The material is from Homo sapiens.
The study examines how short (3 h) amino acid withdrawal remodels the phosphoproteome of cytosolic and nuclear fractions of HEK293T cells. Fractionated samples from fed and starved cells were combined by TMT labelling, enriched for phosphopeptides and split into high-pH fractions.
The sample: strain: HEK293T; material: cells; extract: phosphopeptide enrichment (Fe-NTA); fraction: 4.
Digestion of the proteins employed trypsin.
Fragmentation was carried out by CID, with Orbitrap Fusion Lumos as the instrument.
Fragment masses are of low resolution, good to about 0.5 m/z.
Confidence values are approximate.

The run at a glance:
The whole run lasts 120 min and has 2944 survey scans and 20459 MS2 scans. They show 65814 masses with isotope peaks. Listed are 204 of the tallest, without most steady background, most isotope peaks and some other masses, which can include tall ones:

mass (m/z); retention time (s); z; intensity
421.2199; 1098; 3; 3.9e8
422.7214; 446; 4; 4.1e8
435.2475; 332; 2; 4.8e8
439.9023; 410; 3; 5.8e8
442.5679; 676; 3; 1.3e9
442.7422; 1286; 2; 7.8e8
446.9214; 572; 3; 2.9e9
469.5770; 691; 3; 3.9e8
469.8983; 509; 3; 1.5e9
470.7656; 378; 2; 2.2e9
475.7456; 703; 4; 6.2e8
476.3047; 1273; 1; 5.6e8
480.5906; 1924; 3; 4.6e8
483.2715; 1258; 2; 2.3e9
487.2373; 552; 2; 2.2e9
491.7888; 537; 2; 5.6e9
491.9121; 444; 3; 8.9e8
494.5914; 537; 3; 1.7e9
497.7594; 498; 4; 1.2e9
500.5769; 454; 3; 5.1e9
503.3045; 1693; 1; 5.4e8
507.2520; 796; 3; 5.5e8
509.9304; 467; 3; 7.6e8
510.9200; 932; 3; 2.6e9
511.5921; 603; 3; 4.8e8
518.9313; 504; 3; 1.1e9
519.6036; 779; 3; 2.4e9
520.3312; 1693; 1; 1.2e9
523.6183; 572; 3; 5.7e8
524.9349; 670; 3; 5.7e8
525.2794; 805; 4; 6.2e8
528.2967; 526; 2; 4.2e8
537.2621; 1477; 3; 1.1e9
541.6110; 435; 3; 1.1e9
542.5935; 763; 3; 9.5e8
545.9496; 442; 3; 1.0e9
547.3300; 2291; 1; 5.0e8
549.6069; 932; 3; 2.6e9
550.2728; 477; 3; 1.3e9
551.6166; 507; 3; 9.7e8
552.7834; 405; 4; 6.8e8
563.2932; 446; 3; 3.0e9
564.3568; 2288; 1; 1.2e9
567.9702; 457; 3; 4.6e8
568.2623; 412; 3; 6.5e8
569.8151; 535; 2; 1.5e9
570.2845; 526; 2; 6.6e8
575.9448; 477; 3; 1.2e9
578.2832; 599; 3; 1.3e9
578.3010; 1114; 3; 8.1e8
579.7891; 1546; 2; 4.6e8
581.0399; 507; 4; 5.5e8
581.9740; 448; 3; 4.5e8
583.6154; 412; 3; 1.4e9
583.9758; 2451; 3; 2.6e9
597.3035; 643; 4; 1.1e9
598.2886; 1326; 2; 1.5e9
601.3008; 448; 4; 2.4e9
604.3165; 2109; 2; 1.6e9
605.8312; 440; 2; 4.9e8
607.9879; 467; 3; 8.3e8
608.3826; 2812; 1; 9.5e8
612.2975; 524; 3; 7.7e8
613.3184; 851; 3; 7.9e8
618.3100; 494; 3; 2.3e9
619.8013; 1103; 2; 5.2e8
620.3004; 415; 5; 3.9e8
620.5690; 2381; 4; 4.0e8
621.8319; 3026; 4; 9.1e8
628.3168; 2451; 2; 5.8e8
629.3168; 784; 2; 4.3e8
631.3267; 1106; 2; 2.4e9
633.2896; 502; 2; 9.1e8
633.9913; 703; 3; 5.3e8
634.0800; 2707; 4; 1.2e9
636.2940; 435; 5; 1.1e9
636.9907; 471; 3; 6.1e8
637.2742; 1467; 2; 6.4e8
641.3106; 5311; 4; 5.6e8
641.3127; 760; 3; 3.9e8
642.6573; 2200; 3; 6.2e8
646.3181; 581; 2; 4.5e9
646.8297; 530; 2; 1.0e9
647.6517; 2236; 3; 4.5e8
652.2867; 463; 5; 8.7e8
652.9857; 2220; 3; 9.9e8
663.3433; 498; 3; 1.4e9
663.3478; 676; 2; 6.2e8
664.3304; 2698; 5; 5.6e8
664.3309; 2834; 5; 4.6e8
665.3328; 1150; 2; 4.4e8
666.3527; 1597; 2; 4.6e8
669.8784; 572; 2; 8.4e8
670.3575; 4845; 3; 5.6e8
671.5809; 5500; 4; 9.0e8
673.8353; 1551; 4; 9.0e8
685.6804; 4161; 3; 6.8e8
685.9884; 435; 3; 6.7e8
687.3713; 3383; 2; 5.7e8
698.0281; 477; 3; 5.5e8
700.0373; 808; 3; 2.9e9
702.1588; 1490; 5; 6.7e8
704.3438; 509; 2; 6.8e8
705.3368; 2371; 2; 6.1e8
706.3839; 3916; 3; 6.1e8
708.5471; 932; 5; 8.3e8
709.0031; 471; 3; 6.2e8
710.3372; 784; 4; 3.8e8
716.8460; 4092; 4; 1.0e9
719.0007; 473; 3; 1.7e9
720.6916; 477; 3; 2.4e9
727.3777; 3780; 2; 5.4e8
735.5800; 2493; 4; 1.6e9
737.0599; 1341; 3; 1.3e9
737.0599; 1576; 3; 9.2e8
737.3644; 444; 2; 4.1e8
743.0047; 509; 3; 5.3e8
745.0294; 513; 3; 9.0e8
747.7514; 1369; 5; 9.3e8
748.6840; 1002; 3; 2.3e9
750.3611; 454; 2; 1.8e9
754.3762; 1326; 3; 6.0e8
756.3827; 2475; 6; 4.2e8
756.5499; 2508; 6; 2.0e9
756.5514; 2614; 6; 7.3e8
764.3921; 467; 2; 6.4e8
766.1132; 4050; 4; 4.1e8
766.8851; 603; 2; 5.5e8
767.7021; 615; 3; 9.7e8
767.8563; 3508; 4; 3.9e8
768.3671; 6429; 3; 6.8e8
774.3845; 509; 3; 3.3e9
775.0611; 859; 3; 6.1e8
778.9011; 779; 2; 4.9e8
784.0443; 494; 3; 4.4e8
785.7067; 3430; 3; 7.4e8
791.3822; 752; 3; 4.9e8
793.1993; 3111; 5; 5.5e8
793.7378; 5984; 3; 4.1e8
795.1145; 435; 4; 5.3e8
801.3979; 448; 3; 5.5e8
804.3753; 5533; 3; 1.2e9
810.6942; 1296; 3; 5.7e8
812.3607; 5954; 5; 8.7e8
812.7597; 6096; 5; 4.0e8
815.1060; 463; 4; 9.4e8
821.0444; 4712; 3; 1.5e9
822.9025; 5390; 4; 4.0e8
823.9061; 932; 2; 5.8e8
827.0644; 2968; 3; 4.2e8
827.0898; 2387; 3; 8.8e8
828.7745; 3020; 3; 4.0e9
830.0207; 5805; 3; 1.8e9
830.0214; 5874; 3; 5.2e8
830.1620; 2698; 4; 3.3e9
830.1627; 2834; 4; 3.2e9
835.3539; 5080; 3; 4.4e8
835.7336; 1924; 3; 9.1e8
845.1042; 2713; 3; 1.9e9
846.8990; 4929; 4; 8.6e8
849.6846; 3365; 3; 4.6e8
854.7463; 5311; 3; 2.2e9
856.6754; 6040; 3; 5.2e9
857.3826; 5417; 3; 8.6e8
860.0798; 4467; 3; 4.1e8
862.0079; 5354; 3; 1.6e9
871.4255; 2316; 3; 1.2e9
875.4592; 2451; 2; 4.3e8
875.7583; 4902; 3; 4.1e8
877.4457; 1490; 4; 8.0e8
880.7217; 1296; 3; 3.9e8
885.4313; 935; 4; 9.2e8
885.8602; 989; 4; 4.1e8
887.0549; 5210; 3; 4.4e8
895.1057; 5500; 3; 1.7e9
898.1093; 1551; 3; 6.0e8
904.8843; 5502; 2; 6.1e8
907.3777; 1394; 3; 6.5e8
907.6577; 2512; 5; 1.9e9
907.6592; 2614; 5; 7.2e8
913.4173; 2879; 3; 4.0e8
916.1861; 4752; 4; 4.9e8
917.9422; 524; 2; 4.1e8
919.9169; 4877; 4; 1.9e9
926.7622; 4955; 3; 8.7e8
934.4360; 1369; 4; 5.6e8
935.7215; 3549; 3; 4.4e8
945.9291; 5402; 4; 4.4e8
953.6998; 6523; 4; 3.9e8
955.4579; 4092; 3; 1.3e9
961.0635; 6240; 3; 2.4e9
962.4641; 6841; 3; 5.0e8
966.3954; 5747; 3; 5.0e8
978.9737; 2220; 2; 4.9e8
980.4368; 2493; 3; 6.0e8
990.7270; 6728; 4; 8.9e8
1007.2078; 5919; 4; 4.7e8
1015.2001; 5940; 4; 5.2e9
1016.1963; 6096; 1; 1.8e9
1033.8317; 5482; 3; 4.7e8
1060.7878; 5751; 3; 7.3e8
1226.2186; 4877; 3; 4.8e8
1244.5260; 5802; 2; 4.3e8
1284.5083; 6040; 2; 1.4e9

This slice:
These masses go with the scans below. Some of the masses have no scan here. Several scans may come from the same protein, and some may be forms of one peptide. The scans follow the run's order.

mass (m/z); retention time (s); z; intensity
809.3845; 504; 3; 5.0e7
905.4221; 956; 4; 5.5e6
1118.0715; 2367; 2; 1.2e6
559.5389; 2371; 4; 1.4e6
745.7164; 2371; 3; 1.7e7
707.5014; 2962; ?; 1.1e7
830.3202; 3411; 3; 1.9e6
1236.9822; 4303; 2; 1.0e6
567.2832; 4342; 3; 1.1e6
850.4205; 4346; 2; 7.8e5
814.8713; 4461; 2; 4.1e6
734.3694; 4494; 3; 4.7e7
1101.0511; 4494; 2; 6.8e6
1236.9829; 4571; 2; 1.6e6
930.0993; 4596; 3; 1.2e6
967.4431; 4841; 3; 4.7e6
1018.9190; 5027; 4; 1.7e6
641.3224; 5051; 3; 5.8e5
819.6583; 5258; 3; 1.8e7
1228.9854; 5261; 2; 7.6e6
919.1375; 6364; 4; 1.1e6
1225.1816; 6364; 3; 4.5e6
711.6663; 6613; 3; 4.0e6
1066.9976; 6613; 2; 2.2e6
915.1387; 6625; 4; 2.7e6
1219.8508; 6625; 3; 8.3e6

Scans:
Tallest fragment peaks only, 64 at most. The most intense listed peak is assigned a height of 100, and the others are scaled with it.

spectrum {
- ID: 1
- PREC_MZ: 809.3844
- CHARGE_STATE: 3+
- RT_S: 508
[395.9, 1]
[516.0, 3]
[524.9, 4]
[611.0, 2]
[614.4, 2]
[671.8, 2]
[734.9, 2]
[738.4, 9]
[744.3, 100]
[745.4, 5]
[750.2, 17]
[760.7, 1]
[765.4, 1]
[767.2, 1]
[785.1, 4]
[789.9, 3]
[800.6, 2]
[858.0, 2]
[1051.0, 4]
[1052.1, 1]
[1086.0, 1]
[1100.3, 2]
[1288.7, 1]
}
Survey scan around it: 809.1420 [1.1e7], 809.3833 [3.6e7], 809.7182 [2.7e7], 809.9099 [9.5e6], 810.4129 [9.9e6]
Interpreted peaks: no ion series assigned
Interpretation: no reliable match

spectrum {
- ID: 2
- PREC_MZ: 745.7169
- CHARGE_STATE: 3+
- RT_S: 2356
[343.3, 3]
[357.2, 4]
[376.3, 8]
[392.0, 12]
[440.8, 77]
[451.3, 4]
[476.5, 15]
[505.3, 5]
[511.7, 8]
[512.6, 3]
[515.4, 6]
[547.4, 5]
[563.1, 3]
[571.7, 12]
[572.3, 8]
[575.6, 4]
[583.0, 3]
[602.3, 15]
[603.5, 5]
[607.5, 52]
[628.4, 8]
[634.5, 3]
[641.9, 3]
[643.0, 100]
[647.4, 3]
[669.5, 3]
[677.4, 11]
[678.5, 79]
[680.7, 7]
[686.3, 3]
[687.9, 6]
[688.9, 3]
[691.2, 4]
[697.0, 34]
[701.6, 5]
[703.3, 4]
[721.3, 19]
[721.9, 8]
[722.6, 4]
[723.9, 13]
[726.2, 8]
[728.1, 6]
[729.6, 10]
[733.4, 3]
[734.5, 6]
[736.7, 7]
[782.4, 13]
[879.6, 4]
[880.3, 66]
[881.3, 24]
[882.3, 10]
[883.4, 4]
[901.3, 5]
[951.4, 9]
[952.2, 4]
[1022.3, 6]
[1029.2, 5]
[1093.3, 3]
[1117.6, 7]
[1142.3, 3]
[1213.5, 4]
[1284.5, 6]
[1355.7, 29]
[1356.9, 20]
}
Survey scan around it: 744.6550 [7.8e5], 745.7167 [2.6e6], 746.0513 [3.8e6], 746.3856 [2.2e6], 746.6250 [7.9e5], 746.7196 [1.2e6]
Interpreted peaks: 643.0 -> b(10)++; 678.5 -> b(11)++; 440.8 -> y(5)++; 880.3 -> y(5); 607.5 -> b(9)++; 1355.7 -> b(11); 881.3 -> y(5) M+1; 1356.9 -> b(11) M+1; 602.3 -> y(3); 476.5 -> y(6)++; 782.4 -> y(5)-H3PO4; 571.7 -> b(8)++; 392.0 -> y(5)-H3PO4++ or y(4)++; 951.4 -> y(6); 376.3 -> y(1); 511.7 -> y(7)++; 1284.5 -> b(10); 603.5 -> y(3) M+1; 505.3 -> y(2); 901.3 -> b(6); 547.4 -> y(8)++; 1213.5 -> b(9); 952.2 -> y(6) M+1; 343.3 -> y(4)-H3PO4++
Interpretation: [TMT6plex]-QDQSNVQIAAAPT[Phospho]PEK[TMT6plex] - almost certain, 99%
Protein: Outer kinetochore KNL1 complex subunit KNL1 (KNL1, Q8NG31)

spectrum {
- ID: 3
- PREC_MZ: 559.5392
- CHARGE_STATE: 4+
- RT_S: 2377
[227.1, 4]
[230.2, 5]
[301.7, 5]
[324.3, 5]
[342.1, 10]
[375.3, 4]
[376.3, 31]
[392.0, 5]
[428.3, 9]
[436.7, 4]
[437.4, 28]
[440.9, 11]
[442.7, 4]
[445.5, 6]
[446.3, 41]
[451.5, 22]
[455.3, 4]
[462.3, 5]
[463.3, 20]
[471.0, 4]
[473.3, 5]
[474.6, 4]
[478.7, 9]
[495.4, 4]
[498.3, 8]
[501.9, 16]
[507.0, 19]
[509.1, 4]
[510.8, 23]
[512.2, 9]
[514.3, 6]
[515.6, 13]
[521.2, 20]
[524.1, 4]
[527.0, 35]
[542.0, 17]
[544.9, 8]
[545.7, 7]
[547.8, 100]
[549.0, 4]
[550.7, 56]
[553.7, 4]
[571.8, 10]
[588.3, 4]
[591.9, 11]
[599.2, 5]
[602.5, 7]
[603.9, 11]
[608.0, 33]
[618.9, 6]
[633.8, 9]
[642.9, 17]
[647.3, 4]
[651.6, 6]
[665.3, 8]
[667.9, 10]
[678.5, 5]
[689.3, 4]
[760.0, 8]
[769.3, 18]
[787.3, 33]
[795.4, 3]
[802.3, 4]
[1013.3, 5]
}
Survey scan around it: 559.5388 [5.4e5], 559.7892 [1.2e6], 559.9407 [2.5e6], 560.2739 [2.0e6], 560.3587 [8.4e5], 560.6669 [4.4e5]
The same neutral mass as scan 2, at another charge and at about the same time. Recurring here: scan 2's b(8)++, b(10)++, b(11)++, y(1), y(3) and y(5)++.
Interpreted peaks: 376.3 -> y(1); 642.9 -> b(10)++; 603.9 -> y(9)++; 440.9 -> y(5)++; 667.9 -> y(10)++; 571.8 -> b(8)++; 633.8 -> b(10)-H2O++; 498.3 -> y(8)-H3PO4++; 602.5 -> y(3); 618.9 -> y(10)-H3PO4++; 678.5 -> b(11)++; 473.3 -> b(2); 455.3 -> b(2)-H2O; 802.3 -> b(5)
Interpretation: [TMT6plex]-QDQSNVQIAAAPT[Phospho]PEK[TMT6plex] - highly likely, 90%
Protein: Outer kinetochore KNL1 complex subunit KNL1 (KNL1, Q8NG31)

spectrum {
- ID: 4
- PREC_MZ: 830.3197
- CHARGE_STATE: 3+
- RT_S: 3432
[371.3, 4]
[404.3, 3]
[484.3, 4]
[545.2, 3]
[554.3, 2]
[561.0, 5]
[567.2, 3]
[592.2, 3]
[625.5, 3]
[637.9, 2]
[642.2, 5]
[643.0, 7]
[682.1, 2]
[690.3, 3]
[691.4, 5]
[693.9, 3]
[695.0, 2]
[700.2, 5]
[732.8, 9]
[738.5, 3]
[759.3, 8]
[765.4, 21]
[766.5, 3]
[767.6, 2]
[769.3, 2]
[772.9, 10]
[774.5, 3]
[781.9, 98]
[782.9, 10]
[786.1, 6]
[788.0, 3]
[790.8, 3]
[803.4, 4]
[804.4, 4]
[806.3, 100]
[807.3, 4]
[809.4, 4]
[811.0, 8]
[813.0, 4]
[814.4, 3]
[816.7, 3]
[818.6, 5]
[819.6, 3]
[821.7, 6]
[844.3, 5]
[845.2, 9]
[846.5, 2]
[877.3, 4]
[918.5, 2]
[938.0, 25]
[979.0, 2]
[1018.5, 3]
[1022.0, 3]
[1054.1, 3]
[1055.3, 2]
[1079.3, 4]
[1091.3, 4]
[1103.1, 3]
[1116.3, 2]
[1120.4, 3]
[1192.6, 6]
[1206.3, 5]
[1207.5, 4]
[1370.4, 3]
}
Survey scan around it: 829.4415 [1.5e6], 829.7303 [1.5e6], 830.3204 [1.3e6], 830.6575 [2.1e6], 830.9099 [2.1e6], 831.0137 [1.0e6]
Interpreted peaks: 765.4 -> b(5)-H3PO4; 845.2 -> b(5)-H2O; 1206.3 -> b(8); 1207.5 -> b(8) M+1; 404.3 -> y(4); 1120.4 -> y(10); 738.5 -> b(11)-H3PO4++; 766.5 -> b(5)-H3PO4 M+1; 769.3 -> y(7)
Interpretation: [TMT6plex]-S[Phospho]MGYDDLDYGM[Oxidation]M[Oxidation]SDYGTAR - more likely than not, 75%; or [TMT6plex]-SMGY[Phospho]DDLDYGM[Oxidation]M[Oxidation]SDYGTAR - less likely, 15%
Protein: Catenin delta-1 (CTNND1, O60716)

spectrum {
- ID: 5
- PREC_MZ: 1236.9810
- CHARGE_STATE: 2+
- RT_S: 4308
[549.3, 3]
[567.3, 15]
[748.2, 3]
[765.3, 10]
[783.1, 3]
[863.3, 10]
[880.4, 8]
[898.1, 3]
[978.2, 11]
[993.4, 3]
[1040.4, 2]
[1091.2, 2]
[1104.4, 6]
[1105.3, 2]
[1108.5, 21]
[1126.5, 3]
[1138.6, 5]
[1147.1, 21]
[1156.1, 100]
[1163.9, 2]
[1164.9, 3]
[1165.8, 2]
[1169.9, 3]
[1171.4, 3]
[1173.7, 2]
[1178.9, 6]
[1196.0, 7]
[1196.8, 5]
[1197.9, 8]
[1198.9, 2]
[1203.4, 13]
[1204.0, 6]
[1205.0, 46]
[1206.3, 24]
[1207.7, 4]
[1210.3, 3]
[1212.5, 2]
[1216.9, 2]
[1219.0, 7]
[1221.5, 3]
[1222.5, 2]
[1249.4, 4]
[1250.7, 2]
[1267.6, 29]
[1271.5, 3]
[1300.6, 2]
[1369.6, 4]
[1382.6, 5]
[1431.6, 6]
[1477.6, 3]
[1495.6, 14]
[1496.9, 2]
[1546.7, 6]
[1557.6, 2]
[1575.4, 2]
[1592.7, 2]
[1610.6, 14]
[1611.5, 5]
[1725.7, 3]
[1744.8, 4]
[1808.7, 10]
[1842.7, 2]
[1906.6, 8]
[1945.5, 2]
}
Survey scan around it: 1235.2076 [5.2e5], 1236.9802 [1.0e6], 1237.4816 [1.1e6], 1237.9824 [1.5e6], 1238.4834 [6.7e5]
Interpreted peaks: 1267.6 -> y(11); 1206.3 -> b(8); 1108.5 -> b(8)-H3PO4; 567.3 -> y(5); 1495.6 -> y(13); 1610.6 -> y(14); 978.2 -> b(6); 863.3 -> b(5); 1808.7 -> b(14)-H3PO4; 765.3 -> b(5)-H3PO4; 880.4 -> b(6)-H3PO4; 1906.6 -> b(14); 1104.4 -> y(10); 1382.6 -> y(12); 1611.5 -> y(14) M+1; 1249.4 -> y(11)-H2O; 1725.7 -> y(15); 993.4 -> b(7)-H3PO4; 1271.5 -> b(9)-H3PO4; 748.2 -> b(4); 549.3 -> y(5)-H2O; 1477.6 -> y(13)-H2O; 1592.7 -> y(14)-H2O; 1557.6 -> b(11); 1105.3 -> y(10) M+1
Interpretation: [TMT6plex]-S[Phospho]MGYDDLDYGMM[Oxidation]SDYGTAR - highly likely, 90%; or [TMT6plex]-S[Phospho]MGYDDLDYGM[Oxidation]MSDYGTAR - less likely, 10%
Protein: Catenin delta-1 (CTNND1, O60716)

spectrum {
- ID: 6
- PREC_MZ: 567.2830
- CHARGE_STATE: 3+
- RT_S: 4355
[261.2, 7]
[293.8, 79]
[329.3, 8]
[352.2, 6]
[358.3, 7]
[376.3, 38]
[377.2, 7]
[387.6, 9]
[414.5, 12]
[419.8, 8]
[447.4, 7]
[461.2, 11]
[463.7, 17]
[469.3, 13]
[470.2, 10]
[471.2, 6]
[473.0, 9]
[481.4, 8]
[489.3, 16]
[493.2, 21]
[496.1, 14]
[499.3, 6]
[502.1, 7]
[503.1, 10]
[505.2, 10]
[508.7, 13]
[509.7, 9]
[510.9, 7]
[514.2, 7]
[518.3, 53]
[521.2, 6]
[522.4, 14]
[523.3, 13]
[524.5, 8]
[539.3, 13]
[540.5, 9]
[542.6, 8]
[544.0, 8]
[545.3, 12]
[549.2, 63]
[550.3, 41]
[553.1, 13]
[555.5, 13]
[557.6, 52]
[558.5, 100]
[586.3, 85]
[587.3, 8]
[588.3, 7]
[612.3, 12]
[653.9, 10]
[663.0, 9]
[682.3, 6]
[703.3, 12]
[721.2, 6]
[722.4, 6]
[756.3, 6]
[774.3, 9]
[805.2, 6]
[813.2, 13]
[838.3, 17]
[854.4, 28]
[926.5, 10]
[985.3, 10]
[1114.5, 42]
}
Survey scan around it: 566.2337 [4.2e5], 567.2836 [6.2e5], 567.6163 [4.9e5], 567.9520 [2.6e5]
Interpreted peaks: 586.3 -> y(3); 293.8 -> y(3)++; 557.6 -> b(8)++ or b(9)-H3PO4++; 1114.5 -> b(8); 376.3 -> y(1); 854.4 -> b(6); 493.2 -> b(7)++; 489.3 -> y(2); 508.7 -> b(8)-H3PO4++; 653.9 -> b(10)-H2O++; 985.3 -> b(7); 663.0 -> b(10)++; 481.4 -> y(6)++; 587.3 -> y(3) M+1; 377.2 -> y(1) M+1; 682.3 -> b(4); 756.3 -> b(6)-H3PO4; 721.2 -> b(5)-H2O
Interpretation: [TMT6plex]-S[Phospho]GDLGDMEPLK[TMT6plex] - almost certain, 99%
Protein: Catenin delta-1 (CTNND1, O60716)

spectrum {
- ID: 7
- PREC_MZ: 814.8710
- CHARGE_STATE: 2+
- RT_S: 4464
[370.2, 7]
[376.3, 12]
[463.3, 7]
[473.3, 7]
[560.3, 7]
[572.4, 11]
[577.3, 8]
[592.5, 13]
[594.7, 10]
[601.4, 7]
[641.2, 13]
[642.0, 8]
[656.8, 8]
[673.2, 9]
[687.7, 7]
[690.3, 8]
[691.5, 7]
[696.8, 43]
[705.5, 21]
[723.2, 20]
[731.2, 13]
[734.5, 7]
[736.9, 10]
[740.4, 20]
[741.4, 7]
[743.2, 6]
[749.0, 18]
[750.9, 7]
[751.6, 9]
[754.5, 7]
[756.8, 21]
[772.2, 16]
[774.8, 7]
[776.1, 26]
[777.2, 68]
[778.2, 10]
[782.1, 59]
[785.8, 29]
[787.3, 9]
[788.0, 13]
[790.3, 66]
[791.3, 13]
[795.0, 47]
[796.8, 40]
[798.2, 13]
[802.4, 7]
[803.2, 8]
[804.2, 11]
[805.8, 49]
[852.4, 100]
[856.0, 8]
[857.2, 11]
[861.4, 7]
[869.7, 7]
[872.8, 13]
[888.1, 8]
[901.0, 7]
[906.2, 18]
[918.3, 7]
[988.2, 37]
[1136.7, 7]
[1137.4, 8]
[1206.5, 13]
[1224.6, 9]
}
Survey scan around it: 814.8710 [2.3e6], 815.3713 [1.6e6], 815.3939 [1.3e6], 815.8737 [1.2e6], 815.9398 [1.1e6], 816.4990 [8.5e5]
Interpreted peaks: 852.4 -> b(6); 777.2 -> y(7); 805.8 -> prec-H2O++; 723.2 -> b(5); 906.2 -> y(8); 1206.5 -> b(10)-H2O; 778.2 -> y(7) M+1; 1224.6 -> b(10); 1137.4 -> b(9); 370.2 -> b(2)-H3PO4; 754.5 -> b(6)-H3PO4
Interpretation: [TMT6plex]-GT[Phospho]PSAEPSTSWSL - more likely than not, 65%; or [TMT6plex]-GTPS[Phospho]AEPSTSWSL - less likely, 25%
Protein: AT-rich interactive domain-containing protein 3B (ARID3B, Q8IVW6)

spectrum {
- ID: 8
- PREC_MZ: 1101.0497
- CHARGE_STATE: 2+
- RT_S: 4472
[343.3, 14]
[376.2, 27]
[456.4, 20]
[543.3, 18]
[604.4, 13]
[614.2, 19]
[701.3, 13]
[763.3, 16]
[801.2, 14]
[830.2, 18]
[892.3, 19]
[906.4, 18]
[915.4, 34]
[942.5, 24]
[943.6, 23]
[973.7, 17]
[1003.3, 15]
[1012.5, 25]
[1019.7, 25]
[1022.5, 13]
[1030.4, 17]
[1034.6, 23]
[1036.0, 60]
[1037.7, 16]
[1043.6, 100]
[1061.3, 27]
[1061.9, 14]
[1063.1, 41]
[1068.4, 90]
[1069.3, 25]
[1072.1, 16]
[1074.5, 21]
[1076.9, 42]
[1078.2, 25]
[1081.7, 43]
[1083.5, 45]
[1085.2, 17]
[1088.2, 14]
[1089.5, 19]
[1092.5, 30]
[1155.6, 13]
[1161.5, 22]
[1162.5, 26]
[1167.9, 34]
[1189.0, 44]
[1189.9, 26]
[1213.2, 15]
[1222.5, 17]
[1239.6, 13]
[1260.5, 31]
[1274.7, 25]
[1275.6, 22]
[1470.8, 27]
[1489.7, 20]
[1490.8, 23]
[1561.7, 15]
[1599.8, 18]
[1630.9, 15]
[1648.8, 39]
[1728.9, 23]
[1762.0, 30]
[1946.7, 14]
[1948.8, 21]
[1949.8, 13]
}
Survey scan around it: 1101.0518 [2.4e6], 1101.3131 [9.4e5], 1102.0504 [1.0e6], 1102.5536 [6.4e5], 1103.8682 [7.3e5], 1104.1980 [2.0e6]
Interpreted peaks: 376.2 -> y(1); 1162.5 -> b(9)-H2O; 1274.7 -> y(9)-H3PO4; 942.5 -> b(7); 1161.5 -> y(8)-H3PO4; 1275.6 -> y(9)-H3PO4 M+1; 1074.5 -> y(7)-H2O; 1489.7 -> y(11)-H3PO4; 456.4 -> b(2); 892.3 -> y(5); 614.2 -> b(4); 543.3 -> b(3); 763.3 -> y(4); 343.3 -> b(1); 701.3 -> b(5)
Interpretation: [TMT6plex]-LLSASQLS[Phospho]AEEEEEK[TMT6plex] - highly likely, 95%
Protein: Homeobox protein Hox-B6 (HOXB6, P17509)

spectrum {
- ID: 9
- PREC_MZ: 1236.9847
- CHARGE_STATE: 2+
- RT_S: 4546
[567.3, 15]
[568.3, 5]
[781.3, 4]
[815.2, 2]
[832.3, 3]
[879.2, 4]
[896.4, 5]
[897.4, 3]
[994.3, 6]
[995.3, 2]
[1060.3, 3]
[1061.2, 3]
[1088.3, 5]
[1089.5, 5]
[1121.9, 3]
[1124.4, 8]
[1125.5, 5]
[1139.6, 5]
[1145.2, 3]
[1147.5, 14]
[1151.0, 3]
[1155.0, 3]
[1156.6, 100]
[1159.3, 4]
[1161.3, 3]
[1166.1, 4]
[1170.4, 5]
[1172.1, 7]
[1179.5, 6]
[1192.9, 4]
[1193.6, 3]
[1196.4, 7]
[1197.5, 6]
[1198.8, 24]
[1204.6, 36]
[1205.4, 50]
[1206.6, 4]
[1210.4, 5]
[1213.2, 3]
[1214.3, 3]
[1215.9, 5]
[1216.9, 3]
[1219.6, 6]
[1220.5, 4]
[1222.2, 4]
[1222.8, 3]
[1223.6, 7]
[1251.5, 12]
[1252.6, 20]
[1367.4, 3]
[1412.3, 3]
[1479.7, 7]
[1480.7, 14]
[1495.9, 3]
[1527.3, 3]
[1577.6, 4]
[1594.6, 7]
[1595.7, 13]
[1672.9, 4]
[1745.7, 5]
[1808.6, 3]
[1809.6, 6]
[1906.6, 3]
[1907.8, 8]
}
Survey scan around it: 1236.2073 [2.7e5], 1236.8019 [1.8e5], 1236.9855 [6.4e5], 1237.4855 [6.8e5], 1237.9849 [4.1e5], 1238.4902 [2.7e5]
Interpreted peaks: 1205.4 -> b(8)-NH3; 1204.6 -> b(8)-H2O; 567.3 -> y(5); 1251.5 -> y(11); 1124.4 -> b(8)-H3PO4; 1479.7 -> y(13); 1594.6 -> y(14); 994.3 -> b(6); 896.4 -> b(6)-H3PO4; 1125.5 -> b(8)-H3PO4 M+1; 568.3 -> y(5) M+1; 1206.6 -> b(8)-NH3 M+1; 879.2 -> b(5); 781.3 -> b(5)-H3PO4; 1577.6 -> y(14)-NH3; 1367.4 -> b(9)-H2O; 897.4 -> b(6)-H3PO4 M+1; 1808.6 -> b(14)-H3PO4; 1906.6 -> b(14); 995.3 -> b(6) M+1
Interpretation: [TMT6plex]-S[Phospho]M[Oxidation]GYDDLDYGMMSDYGTAR - highly likely, 90%
Protein: Catenin delta-1 (CTNND1, O60716)

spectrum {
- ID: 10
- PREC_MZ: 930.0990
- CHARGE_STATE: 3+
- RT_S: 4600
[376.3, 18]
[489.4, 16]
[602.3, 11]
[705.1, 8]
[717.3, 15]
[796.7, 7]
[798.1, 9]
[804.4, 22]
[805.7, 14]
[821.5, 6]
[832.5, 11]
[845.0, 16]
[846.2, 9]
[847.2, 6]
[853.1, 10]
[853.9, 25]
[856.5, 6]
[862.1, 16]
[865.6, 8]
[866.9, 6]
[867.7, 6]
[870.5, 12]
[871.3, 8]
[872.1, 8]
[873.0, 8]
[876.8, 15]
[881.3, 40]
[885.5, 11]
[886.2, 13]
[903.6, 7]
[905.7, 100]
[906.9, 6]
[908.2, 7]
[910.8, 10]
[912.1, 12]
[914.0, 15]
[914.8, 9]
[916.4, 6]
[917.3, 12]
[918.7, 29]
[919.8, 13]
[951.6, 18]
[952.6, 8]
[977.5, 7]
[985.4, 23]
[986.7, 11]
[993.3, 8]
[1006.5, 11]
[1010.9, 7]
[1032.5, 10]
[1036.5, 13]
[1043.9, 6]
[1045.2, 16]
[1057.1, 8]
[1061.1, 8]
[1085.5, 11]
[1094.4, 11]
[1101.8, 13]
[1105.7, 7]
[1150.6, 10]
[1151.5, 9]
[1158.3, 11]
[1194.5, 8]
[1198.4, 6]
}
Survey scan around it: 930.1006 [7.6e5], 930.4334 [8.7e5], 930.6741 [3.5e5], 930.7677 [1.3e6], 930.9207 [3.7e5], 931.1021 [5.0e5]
Interpreted peaks: 853.9 -> y(13)++; 985.4 -> b(7)-H3PO4; 804.4 -> y(5); 951.6 -> y(6); 376.3 -> y(1); 1045.2 -> b(17)-H3PO4++; 489.4 -> y(2); 717.3 -> y(4); 1036.5 -> b(16)++; 870.5 -> b(14)-H3PO4++; 602.3 -> y(3); 1158.3 -> b(19)-H3PO4++; 1094.4 -> b(17)++; 1150.6 -> b(18)++; 798.1 -> b(12)++; 993.3 -> b(15)++; 952.6 -> y(6) M+1; 1194.5 -> y(8); 1105.7 -> y(17)++; 916.4 -> b(6)
Interpretation: [TMT6plex]-YGEHEAS[Phospho]PDNGQNEFSDIIK[TMT6plex] - almost certain, 99%
Protein: Utrophin (UTRN, P46939)

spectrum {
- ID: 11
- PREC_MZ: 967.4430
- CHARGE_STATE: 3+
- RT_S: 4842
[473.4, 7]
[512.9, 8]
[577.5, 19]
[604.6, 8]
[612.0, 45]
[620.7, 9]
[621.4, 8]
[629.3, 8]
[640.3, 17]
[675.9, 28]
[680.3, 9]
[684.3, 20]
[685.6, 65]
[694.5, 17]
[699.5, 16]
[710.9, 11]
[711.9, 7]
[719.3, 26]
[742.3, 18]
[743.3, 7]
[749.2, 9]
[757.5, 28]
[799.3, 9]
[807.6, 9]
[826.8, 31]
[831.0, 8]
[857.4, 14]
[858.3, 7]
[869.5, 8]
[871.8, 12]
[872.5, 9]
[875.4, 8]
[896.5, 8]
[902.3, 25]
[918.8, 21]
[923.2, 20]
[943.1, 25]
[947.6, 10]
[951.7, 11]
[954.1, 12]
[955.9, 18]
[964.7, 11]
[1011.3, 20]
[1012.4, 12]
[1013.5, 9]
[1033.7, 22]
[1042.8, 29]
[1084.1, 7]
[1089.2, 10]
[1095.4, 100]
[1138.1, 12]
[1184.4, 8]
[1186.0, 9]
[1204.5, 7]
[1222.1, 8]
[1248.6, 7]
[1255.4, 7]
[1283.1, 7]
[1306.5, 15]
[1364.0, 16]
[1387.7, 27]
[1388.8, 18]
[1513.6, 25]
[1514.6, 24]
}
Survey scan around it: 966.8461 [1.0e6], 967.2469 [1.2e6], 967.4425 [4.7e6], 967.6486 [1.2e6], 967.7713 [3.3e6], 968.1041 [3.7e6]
Interpreted peaks: 685.6 -> b(10)-H2O++; 757.5 -> y(13)++; 1387.7 -> b(10); 719.3 -> y(6); 1513.6 -> y(13); 1514.6 -> y(13) M+1; 577.5 -> b(8)++; 742.3 -> b(4); 1388.8 -> b(10) M+1; 694.5 -> b(10)++; 1364.0 -> b(22)++; 954.1 -> y(17)-H3PO4++; 871.8 -> b(13)++; 964.7 -> b(15)++; 807.6 -> b(12)++; 799.3 -> b(5); 620.7 -> b(9)++; 896.5 -> b(6); 512.9 -> b(7)++; 875.4 -> y(8)-H3PO4; 629.3 -> b(3); 831.0 -> y(14)++; 1204.5 -> b(19)-H2O++; 743.3 -> b(4) M+1
Interpretation: [TMT6plex]-DHFLGPQESFPEENASS[Phospho]PFTQAR - highly likely, 90%; or [TMT6plex]-DHFLGPQESFPEENAS[Phospho]SPFTQAR - less likely, 5%
Protein: Protein unc-13 homolog B (UNC13B, O14795)

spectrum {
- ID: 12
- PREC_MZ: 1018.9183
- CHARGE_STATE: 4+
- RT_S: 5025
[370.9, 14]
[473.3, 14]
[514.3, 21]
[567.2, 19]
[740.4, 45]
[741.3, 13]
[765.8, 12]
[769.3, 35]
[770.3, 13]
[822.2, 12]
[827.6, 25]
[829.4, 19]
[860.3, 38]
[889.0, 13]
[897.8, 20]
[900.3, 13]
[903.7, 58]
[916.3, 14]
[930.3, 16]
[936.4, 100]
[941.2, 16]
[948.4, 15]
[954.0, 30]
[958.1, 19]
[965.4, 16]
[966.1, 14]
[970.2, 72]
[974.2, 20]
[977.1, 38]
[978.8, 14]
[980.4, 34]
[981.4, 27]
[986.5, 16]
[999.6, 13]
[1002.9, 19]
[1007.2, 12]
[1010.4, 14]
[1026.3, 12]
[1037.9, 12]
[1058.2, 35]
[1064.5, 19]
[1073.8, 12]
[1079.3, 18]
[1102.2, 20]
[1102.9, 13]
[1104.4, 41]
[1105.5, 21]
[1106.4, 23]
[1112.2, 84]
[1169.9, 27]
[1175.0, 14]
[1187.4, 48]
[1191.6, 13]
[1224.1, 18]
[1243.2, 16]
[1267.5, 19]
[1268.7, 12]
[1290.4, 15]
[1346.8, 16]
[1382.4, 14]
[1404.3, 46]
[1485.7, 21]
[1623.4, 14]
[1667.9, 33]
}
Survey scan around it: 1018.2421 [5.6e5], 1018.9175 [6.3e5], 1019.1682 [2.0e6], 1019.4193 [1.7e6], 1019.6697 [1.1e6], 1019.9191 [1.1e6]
Against scan 5, the neutral mass is about 1599.70 Da heavier. The peaks in common include that scan's y(5), y(10), y(11) and y(12).
Interpreted peaks: 903.7 -> b(21)-H3PO4+++; 1187.4 -> y(30)+++; 740.4 -> b(4); 1104.4 -> y(10); 977.1 -> b(23)-H3PO4+++; 860.3 -> b(19)+++; 769.3 -> y(7); 1105.5 -> y(10) M+1; 514.3 -> b(2); 897.8 -> b(20)+++; 567.2 -> y(5); 1267.5 -> y(11); 1064.5 -> b(15)++; 829.4 -> b(12)++; 370.9 -> b(4)++; 916.3 -> y(8); 1382.4 -> y(12); 741.3 -> b(4) M+1; 770.3 -> y(7) M+1; 1037.9 -> y(18)-H2O++; 1268.7 -> y(11) M+1
Interpretation: [TMT6plex]-FHPEPYGLEDDQRS[Phospho]M[Oxidation]GYDDLDYGMM[Oxidation]SDYGTAR - about even, 55%; or [TMT6plex]-FHPEPYGLEDDQRS[Phospho]M[Oxidation]GYDDLDYGM[Oxidation]MSDYGTAR - less likely, 25%; or something else - less likely, 20%
Protein: Catenin delta-1 (CTNND1, O60716), if the peptide is right

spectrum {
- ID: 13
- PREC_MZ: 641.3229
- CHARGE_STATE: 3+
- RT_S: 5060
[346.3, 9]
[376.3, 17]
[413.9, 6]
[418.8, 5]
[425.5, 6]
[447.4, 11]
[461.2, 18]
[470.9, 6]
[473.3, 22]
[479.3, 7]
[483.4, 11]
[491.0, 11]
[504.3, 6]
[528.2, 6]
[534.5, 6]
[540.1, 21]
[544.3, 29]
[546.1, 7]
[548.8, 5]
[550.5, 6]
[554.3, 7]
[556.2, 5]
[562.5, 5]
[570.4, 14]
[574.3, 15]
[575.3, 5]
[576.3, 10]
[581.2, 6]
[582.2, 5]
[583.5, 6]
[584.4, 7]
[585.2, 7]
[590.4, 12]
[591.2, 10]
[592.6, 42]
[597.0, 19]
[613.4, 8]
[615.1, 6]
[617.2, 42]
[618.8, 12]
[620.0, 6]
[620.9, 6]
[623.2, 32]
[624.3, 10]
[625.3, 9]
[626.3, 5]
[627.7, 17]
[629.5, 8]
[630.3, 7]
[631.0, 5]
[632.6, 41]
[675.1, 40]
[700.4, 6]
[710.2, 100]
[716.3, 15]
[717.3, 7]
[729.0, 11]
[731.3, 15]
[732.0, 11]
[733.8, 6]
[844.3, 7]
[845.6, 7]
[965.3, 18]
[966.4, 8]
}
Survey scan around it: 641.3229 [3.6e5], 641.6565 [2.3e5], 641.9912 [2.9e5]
Interpreted peaks: 675.1 -> b(11)++; 544.3 -> y(10)++; 473.3 -> a(3); 540.1 -> b(8)++; 965.3 -> b(7); 461.2 -> y(4); 627.7 -> y(12)++; 731.3 -> b(12)++; 574.3 -> y(5); 716.3 -> y(7); 570.4 -> b(4)-H3PO4 or y(11)-H2O++; 590.4 -> b(10)-H3PO4++; 491.0 -> b(8)-H3PO4++; 483.4 -> b(3)-H2O or b(7)++; 346.3 -> y(3); 966.4 -> b(7) M+1; 479.3 -> y(9)++; 717.3 -> y(7) M+1; 844.3 -> y(8); 556.2 -> y(5)-H2O; 575.3 -> y(5) M+1
Interpretation: [TMT6plex]-ALSS[Phospho]PAELQAAIDGNR - more likely than not, 65%; or [TMT6plex]-ALS[Phospho]SPAELQAAIDGNR - less likely, 30%
Protein: AT-rich interactive domain-containing protein 3B (ARID3B, Q8IVW6)

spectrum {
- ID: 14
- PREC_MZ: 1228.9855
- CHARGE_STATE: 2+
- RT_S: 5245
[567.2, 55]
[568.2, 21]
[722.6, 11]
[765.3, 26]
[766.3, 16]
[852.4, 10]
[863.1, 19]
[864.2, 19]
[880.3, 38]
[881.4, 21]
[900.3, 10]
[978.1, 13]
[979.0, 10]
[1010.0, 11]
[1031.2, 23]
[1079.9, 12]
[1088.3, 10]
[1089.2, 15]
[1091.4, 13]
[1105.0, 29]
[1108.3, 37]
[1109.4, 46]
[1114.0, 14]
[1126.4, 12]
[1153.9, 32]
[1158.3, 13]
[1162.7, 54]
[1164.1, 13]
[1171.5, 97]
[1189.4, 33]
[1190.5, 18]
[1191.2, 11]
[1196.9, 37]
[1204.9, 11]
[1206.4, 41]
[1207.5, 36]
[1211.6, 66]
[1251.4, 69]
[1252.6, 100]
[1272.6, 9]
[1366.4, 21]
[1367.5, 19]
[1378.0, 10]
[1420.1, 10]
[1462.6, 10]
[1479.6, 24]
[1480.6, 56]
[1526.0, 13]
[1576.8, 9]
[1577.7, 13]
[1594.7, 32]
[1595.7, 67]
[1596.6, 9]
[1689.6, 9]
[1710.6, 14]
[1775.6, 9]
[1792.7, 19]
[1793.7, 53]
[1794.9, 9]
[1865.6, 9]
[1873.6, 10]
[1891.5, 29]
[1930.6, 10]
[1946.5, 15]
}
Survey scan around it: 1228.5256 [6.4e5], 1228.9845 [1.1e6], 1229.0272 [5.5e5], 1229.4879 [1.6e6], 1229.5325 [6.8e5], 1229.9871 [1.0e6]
Against scan 5, this peptide measures about 15.99 Da lighter. Shared peaks include that scan's b(5), b(8) and y(5). Shifted by that mass: scan 5's y(10) to 1088.3, y(11) to 1251.4, y(12) to 1366.4, y(13) to 1479.6, y(14) to 1594.7.
Interpreted peaks: 1251.4 -> y(11); 567.2 -> y(5); 1206.4 -> b(8); 880.3 -> b(6)-H3PO4; 1108.3 -> b(8)-H3PO4; 1207.5 -> b(8) M+1; 1594.7 -> y(14); 765.3 -> b(5)-H3PO4; 1479.6 -> y(13); 1031.2 -> y(9) or y(18)++; 1366.4 -> y(12); 881.4 -> b(6)-H3PO4 M+1; 568.2 -> y(5) M+1; 863.1 -> b(5); 1792.7 -> b(14)-H3PO4; 1367.5 -> y(12) M+1; 766.3 -> b(5)-H3PO4 M+1; 1091.4 -> b(7); 1462.6 -> y(13)-NH3; 1088.3 -> y(10); 900.3 -> y(8); 1775.6 -> b(13)
Interpretation: [TMT6plex]-S[Phospho]MGYDDLDYGMMSDYGTAR - almost certain, 99%
Protein: Catenin delta-1 (CTNND1, O60716)

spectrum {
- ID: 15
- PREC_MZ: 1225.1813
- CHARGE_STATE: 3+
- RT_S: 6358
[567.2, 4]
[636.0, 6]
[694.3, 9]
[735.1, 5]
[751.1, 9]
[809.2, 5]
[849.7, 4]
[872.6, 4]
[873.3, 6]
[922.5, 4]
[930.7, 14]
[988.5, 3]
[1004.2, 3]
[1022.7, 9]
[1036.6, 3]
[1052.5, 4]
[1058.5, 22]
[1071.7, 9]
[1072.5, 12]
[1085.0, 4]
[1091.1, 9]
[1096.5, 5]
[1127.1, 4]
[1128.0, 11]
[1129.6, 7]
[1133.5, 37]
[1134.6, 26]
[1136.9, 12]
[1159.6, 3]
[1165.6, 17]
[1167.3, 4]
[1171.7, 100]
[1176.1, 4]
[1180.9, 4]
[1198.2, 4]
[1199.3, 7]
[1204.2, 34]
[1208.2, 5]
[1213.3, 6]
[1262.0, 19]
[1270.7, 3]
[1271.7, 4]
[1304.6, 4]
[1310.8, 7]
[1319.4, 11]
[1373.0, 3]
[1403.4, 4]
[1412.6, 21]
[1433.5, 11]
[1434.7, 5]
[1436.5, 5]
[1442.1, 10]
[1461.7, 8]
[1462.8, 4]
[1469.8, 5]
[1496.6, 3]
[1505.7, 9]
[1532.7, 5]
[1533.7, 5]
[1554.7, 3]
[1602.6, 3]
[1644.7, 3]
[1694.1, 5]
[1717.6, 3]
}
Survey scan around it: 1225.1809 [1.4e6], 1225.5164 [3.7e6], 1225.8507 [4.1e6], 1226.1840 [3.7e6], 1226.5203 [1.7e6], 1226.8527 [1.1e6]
Interpreted peaks: 1133.5 -> y(10); 1134.6 -> y(10) M+1; 1412.6 -> y(24)-H3PO4++; 1262.0 -> b(20)-H2O++ or y(22)-H3PO4++; 930.7 -> y(16)++; 1136.9 -> y(20)-H3PO4++; 1319.4 -> b(21)++ or y(23)-H3PO4++; 1433.5 -> b(11); 694.3 -> y(6); 1071.7 -> y(18)++; 751.1 -> y(13)++; 1022.7 -> y(18)-H3PO4++; 1091.1 -> y(27)+++; 1532.7 -> b(12); 735.1 -> b(6)-H2O; 1533.7 -> b(12) M+1; 1304.6 -> b(10); 922.5 -> y(8)
Interpretation: [Acetyl]-M[Oxidation]VDYSVWDHIEVS[Phospho]DDEDETHPNIDTASLFR - highly likely, 95%
Protein: Hsp90 co-chaperone Cdc37 (CDC37, Q16543)

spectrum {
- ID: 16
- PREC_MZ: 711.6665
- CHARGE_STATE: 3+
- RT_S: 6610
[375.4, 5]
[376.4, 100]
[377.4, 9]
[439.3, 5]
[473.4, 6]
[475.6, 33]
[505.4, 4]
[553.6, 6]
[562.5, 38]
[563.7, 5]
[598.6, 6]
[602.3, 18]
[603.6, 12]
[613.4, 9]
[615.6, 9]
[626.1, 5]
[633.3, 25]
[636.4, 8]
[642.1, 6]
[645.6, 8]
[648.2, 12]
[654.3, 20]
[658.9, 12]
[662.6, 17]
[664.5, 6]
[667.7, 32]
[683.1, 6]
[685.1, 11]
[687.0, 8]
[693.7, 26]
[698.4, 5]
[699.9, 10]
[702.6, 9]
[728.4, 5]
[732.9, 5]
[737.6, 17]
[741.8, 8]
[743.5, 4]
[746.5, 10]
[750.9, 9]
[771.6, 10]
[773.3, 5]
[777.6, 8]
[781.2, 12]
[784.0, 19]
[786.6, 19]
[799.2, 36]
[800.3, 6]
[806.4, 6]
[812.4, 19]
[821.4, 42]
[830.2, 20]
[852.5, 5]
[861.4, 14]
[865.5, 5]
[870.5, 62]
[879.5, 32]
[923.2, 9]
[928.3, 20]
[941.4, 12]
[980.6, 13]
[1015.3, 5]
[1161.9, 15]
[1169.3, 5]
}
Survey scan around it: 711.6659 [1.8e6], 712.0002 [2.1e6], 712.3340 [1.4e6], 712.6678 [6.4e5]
Interpreted peaks: 376.4 -> y(1); 870.5 -> b(16)-H2O++; 562.5 -> y(3); 799.2 -> b(6); 475.6 -> y(2); 667.7 -> y(11)++; 879.5 -> b(16)++; 633.3 -> y(4); 928.3 -> b(7); 786.6 -> b(14)++; 602.3 -> b(5)-H3PO4; 737.6 -> b(14)-H3PO4++; 980.6 -> y(16)++; 603.6 -> y(10)++; 781.2 -> b(6)-H2O or b(15)-H3PO4++; 746.5 -> y(5); 923.2 -> y(15)++; 377.4 -> y(1) M+1; 750.9 -> b(13)++; 741.8 -> b(13)-H2O++; 645.6 -> b(12)-H3PO4++; 800.3 -> b(6) M+1; 1015.3 -> b(8); 865.5 -> y(14)++; 563.7 -> y(3) M+1
Interpretation: [Acetyl]-MDDS[Phospho]EVESTASILASVK[TMT6plex] - almost certain, 99%
Protein: Catenin delta-1 (CTNND1, O60716)

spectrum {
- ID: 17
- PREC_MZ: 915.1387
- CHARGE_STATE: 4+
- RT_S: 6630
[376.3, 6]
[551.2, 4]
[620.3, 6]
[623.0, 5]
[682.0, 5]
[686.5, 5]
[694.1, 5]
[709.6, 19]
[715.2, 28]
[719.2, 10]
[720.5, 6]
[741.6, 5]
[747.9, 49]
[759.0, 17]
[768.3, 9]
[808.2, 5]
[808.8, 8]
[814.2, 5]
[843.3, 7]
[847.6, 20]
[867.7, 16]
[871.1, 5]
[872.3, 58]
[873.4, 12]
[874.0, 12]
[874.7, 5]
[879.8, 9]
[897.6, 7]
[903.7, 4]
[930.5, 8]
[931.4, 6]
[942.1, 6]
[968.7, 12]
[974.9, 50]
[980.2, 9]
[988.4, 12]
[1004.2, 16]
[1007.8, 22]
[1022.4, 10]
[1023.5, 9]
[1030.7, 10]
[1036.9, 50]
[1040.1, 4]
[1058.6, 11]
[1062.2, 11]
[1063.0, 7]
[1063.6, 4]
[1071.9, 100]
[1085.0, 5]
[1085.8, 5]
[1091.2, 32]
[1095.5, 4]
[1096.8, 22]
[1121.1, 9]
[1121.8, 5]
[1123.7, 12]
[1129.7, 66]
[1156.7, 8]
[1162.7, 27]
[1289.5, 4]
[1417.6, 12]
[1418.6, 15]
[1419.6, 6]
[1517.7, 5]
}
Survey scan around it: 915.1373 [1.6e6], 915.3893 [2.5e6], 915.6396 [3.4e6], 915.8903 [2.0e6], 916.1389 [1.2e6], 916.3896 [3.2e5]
Compared with scan 15, this peptide measures about 16.00 Da lighter. Recurring here: scan 15's y(16)++ and y(27)+++. Shifted by that mass: that scan's b(11) to 1417.6.
Interpreted peaks: 1071.9 -> y(18)++ or y(19)-H3PO4++; 1036.9 -> y(26)+++ or y(9); 974.9 -> y(24)+++ or y(25)-H3PO4+++; 747.9 -> y(19)+++; 1091.2 -> y(27)+++; 1007.8 -> y(25)+++; 709.6 -> b(11)++; 759.0 -> b(12)++; 1417.6 -> b(11); 988.4 -> y(17)++; 719.2 -> b(6)-H2O; 1030.7 -> b(17)-H3PO4++ or y(26)-H2O+++; 1121.1 -> y(19)++; 930.5 -> y(16)++; 620.3 -> b(5)-H2O; 686.5 -> y(12)++; 551.2 -> b(4)
Interpretation: [Acetyl]-MVDYSVWDHIEVS[Phospho]DDEDETHPNIDTASLFR - highly likely, 90%
Protein: Hsp90 co-chaperone Cdc37 (CDC37, Q16543)

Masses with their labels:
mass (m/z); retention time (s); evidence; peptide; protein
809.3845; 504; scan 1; unassigned; -
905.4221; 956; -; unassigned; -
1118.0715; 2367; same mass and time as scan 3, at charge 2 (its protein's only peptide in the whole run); [TMT6plex]-QDQSNVQIAAAPT[Phospho]PEK[TMT6plex]; KNL1 (rests on one peptide)
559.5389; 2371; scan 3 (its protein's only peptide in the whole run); [TMT6plex]-QDQSNVQIAAAPT[Phospho]PEK[TMT6plex]; KNL1 (rests on one peptide)
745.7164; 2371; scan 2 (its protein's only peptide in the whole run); [TMT6plex]-QDQSNVQIAAAPT[Phospho]PEK[TMT6plex]; KNL1 (rests on one peptide)
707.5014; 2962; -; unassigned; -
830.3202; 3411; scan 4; [TMT6plex]-S[Phospho]MGYDDLDYGM[Oxidation]M[Oxidation]SDYGTAR (site uncertain); CTNND1
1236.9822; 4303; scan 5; [TMT6plex]-S[Phospho]MGYDDLDYGMM[Oxidation]SDYGTAR (site uncertain); CTNND1
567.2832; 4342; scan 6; [TMT6plex]-S[Phospho]GDLGDMEPLK[TMT6plex]; CTNND1
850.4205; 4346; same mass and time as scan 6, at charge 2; [TMT6plex]-S[Phospho]GDLGDMEPLK[TMT6plex]; CTNND1
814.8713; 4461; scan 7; [TMT6plex]-GT[Phospho]PSAEPSTSWSL (site uncertain); ARID3B
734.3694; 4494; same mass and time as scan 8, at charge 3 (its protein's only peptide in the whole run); [TMT6plex]-LLSASQLS[Phospho]AEEEEEK[TMT6plex]; HOXB6 (rests on one peptide)
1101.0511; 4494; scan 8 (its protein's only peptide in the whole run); [TMT6plex]-LLSASQLS[Phospho]AEEEEEK[TMT6plex]; HOXB6 (rests on one peptide)
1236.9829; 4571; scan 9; [TMT6plex]-S[Phospho]M[Oxidation]GYDDLDYGMMSDYGTAR; CTNND1
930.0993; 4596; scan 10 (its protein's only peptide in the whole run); [TMT6plex]-YGEHEAS[Phospho]PDNGQNEFSDIIK[TMT6plex]; UTRN (rests on one peptide)
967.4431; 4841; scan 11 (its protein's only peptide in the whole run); [TMT6plex]-DHFLGPQESFPEENASS[Phospho]PFTQAR (site uncertain); UNC13B (rests on one peptide)
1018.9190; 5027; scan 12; [TMT6plex]-FHPEPYGLEDDQRS[Phospho]M[Oxidation]GYDDLDYGMM[Oxidation]SDYGTAR (uncertain); CTNND1, if the peptide is right
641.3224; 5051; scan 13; [TMT6plex]-ALSS[Phospho]PAELQAAIDGNR (site uncertain); ARID3B
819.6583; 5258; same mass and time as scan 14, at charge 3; [TMT6plex]-S[Phospho]MGYDDLDYGMMSDYGTAR; CTNND1
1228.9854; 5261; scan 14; [TMT6plex]-S[Phospho]MGYDDLDYGMMSDYGTAR; CTNND1
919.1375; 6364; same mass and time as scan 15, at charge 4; [Acetyl]-M[Oxidation]VDYSVWDHIEVS[Phospho]DDEDETHPNIDTASLFR; CDC37
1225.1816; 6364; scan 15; [Acetyl]-M[Oxidation]VDYSVWDHIEVS[Phospho]DDEDETHPNIDTASLFR; CDC37
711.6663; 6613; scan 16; [Acetyl]-MDDS[Phospho]EVESTASILASVK[TMT6plex]; CTNND1
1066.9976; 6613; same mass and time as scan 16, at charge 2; [Acetyl]-MDDS[Phospho]EVESTASILASVK[TMT6plex]; CTNND1
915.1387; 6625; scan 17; [Acetyl]-MVDYSVWDHIEVS[Phospho]DDEDETHPNIDTASLFR; CDC37
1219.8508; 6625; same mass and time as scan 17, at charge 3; [Acetyl]-MVDYSVWDHIEVS[Phospho]DDEDETHPNIDTASLFR; CDC37

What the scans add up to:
- Scans 4, 5, 6, 9, 14 and 16: 3 peptides of Catenin delta-1 (CTNND1, O60716). These scans cover residues 1-17, 288-306 and 920-930 of its 968 residues. Scan 12 may belong here too.
- Scans 7 and 13: 2 peptides of AT-rich interactive domain-containing protein 3B (ARID3B, Q8IVW6). These scans cover residues 308-323 and 549-561 of its 561 residues.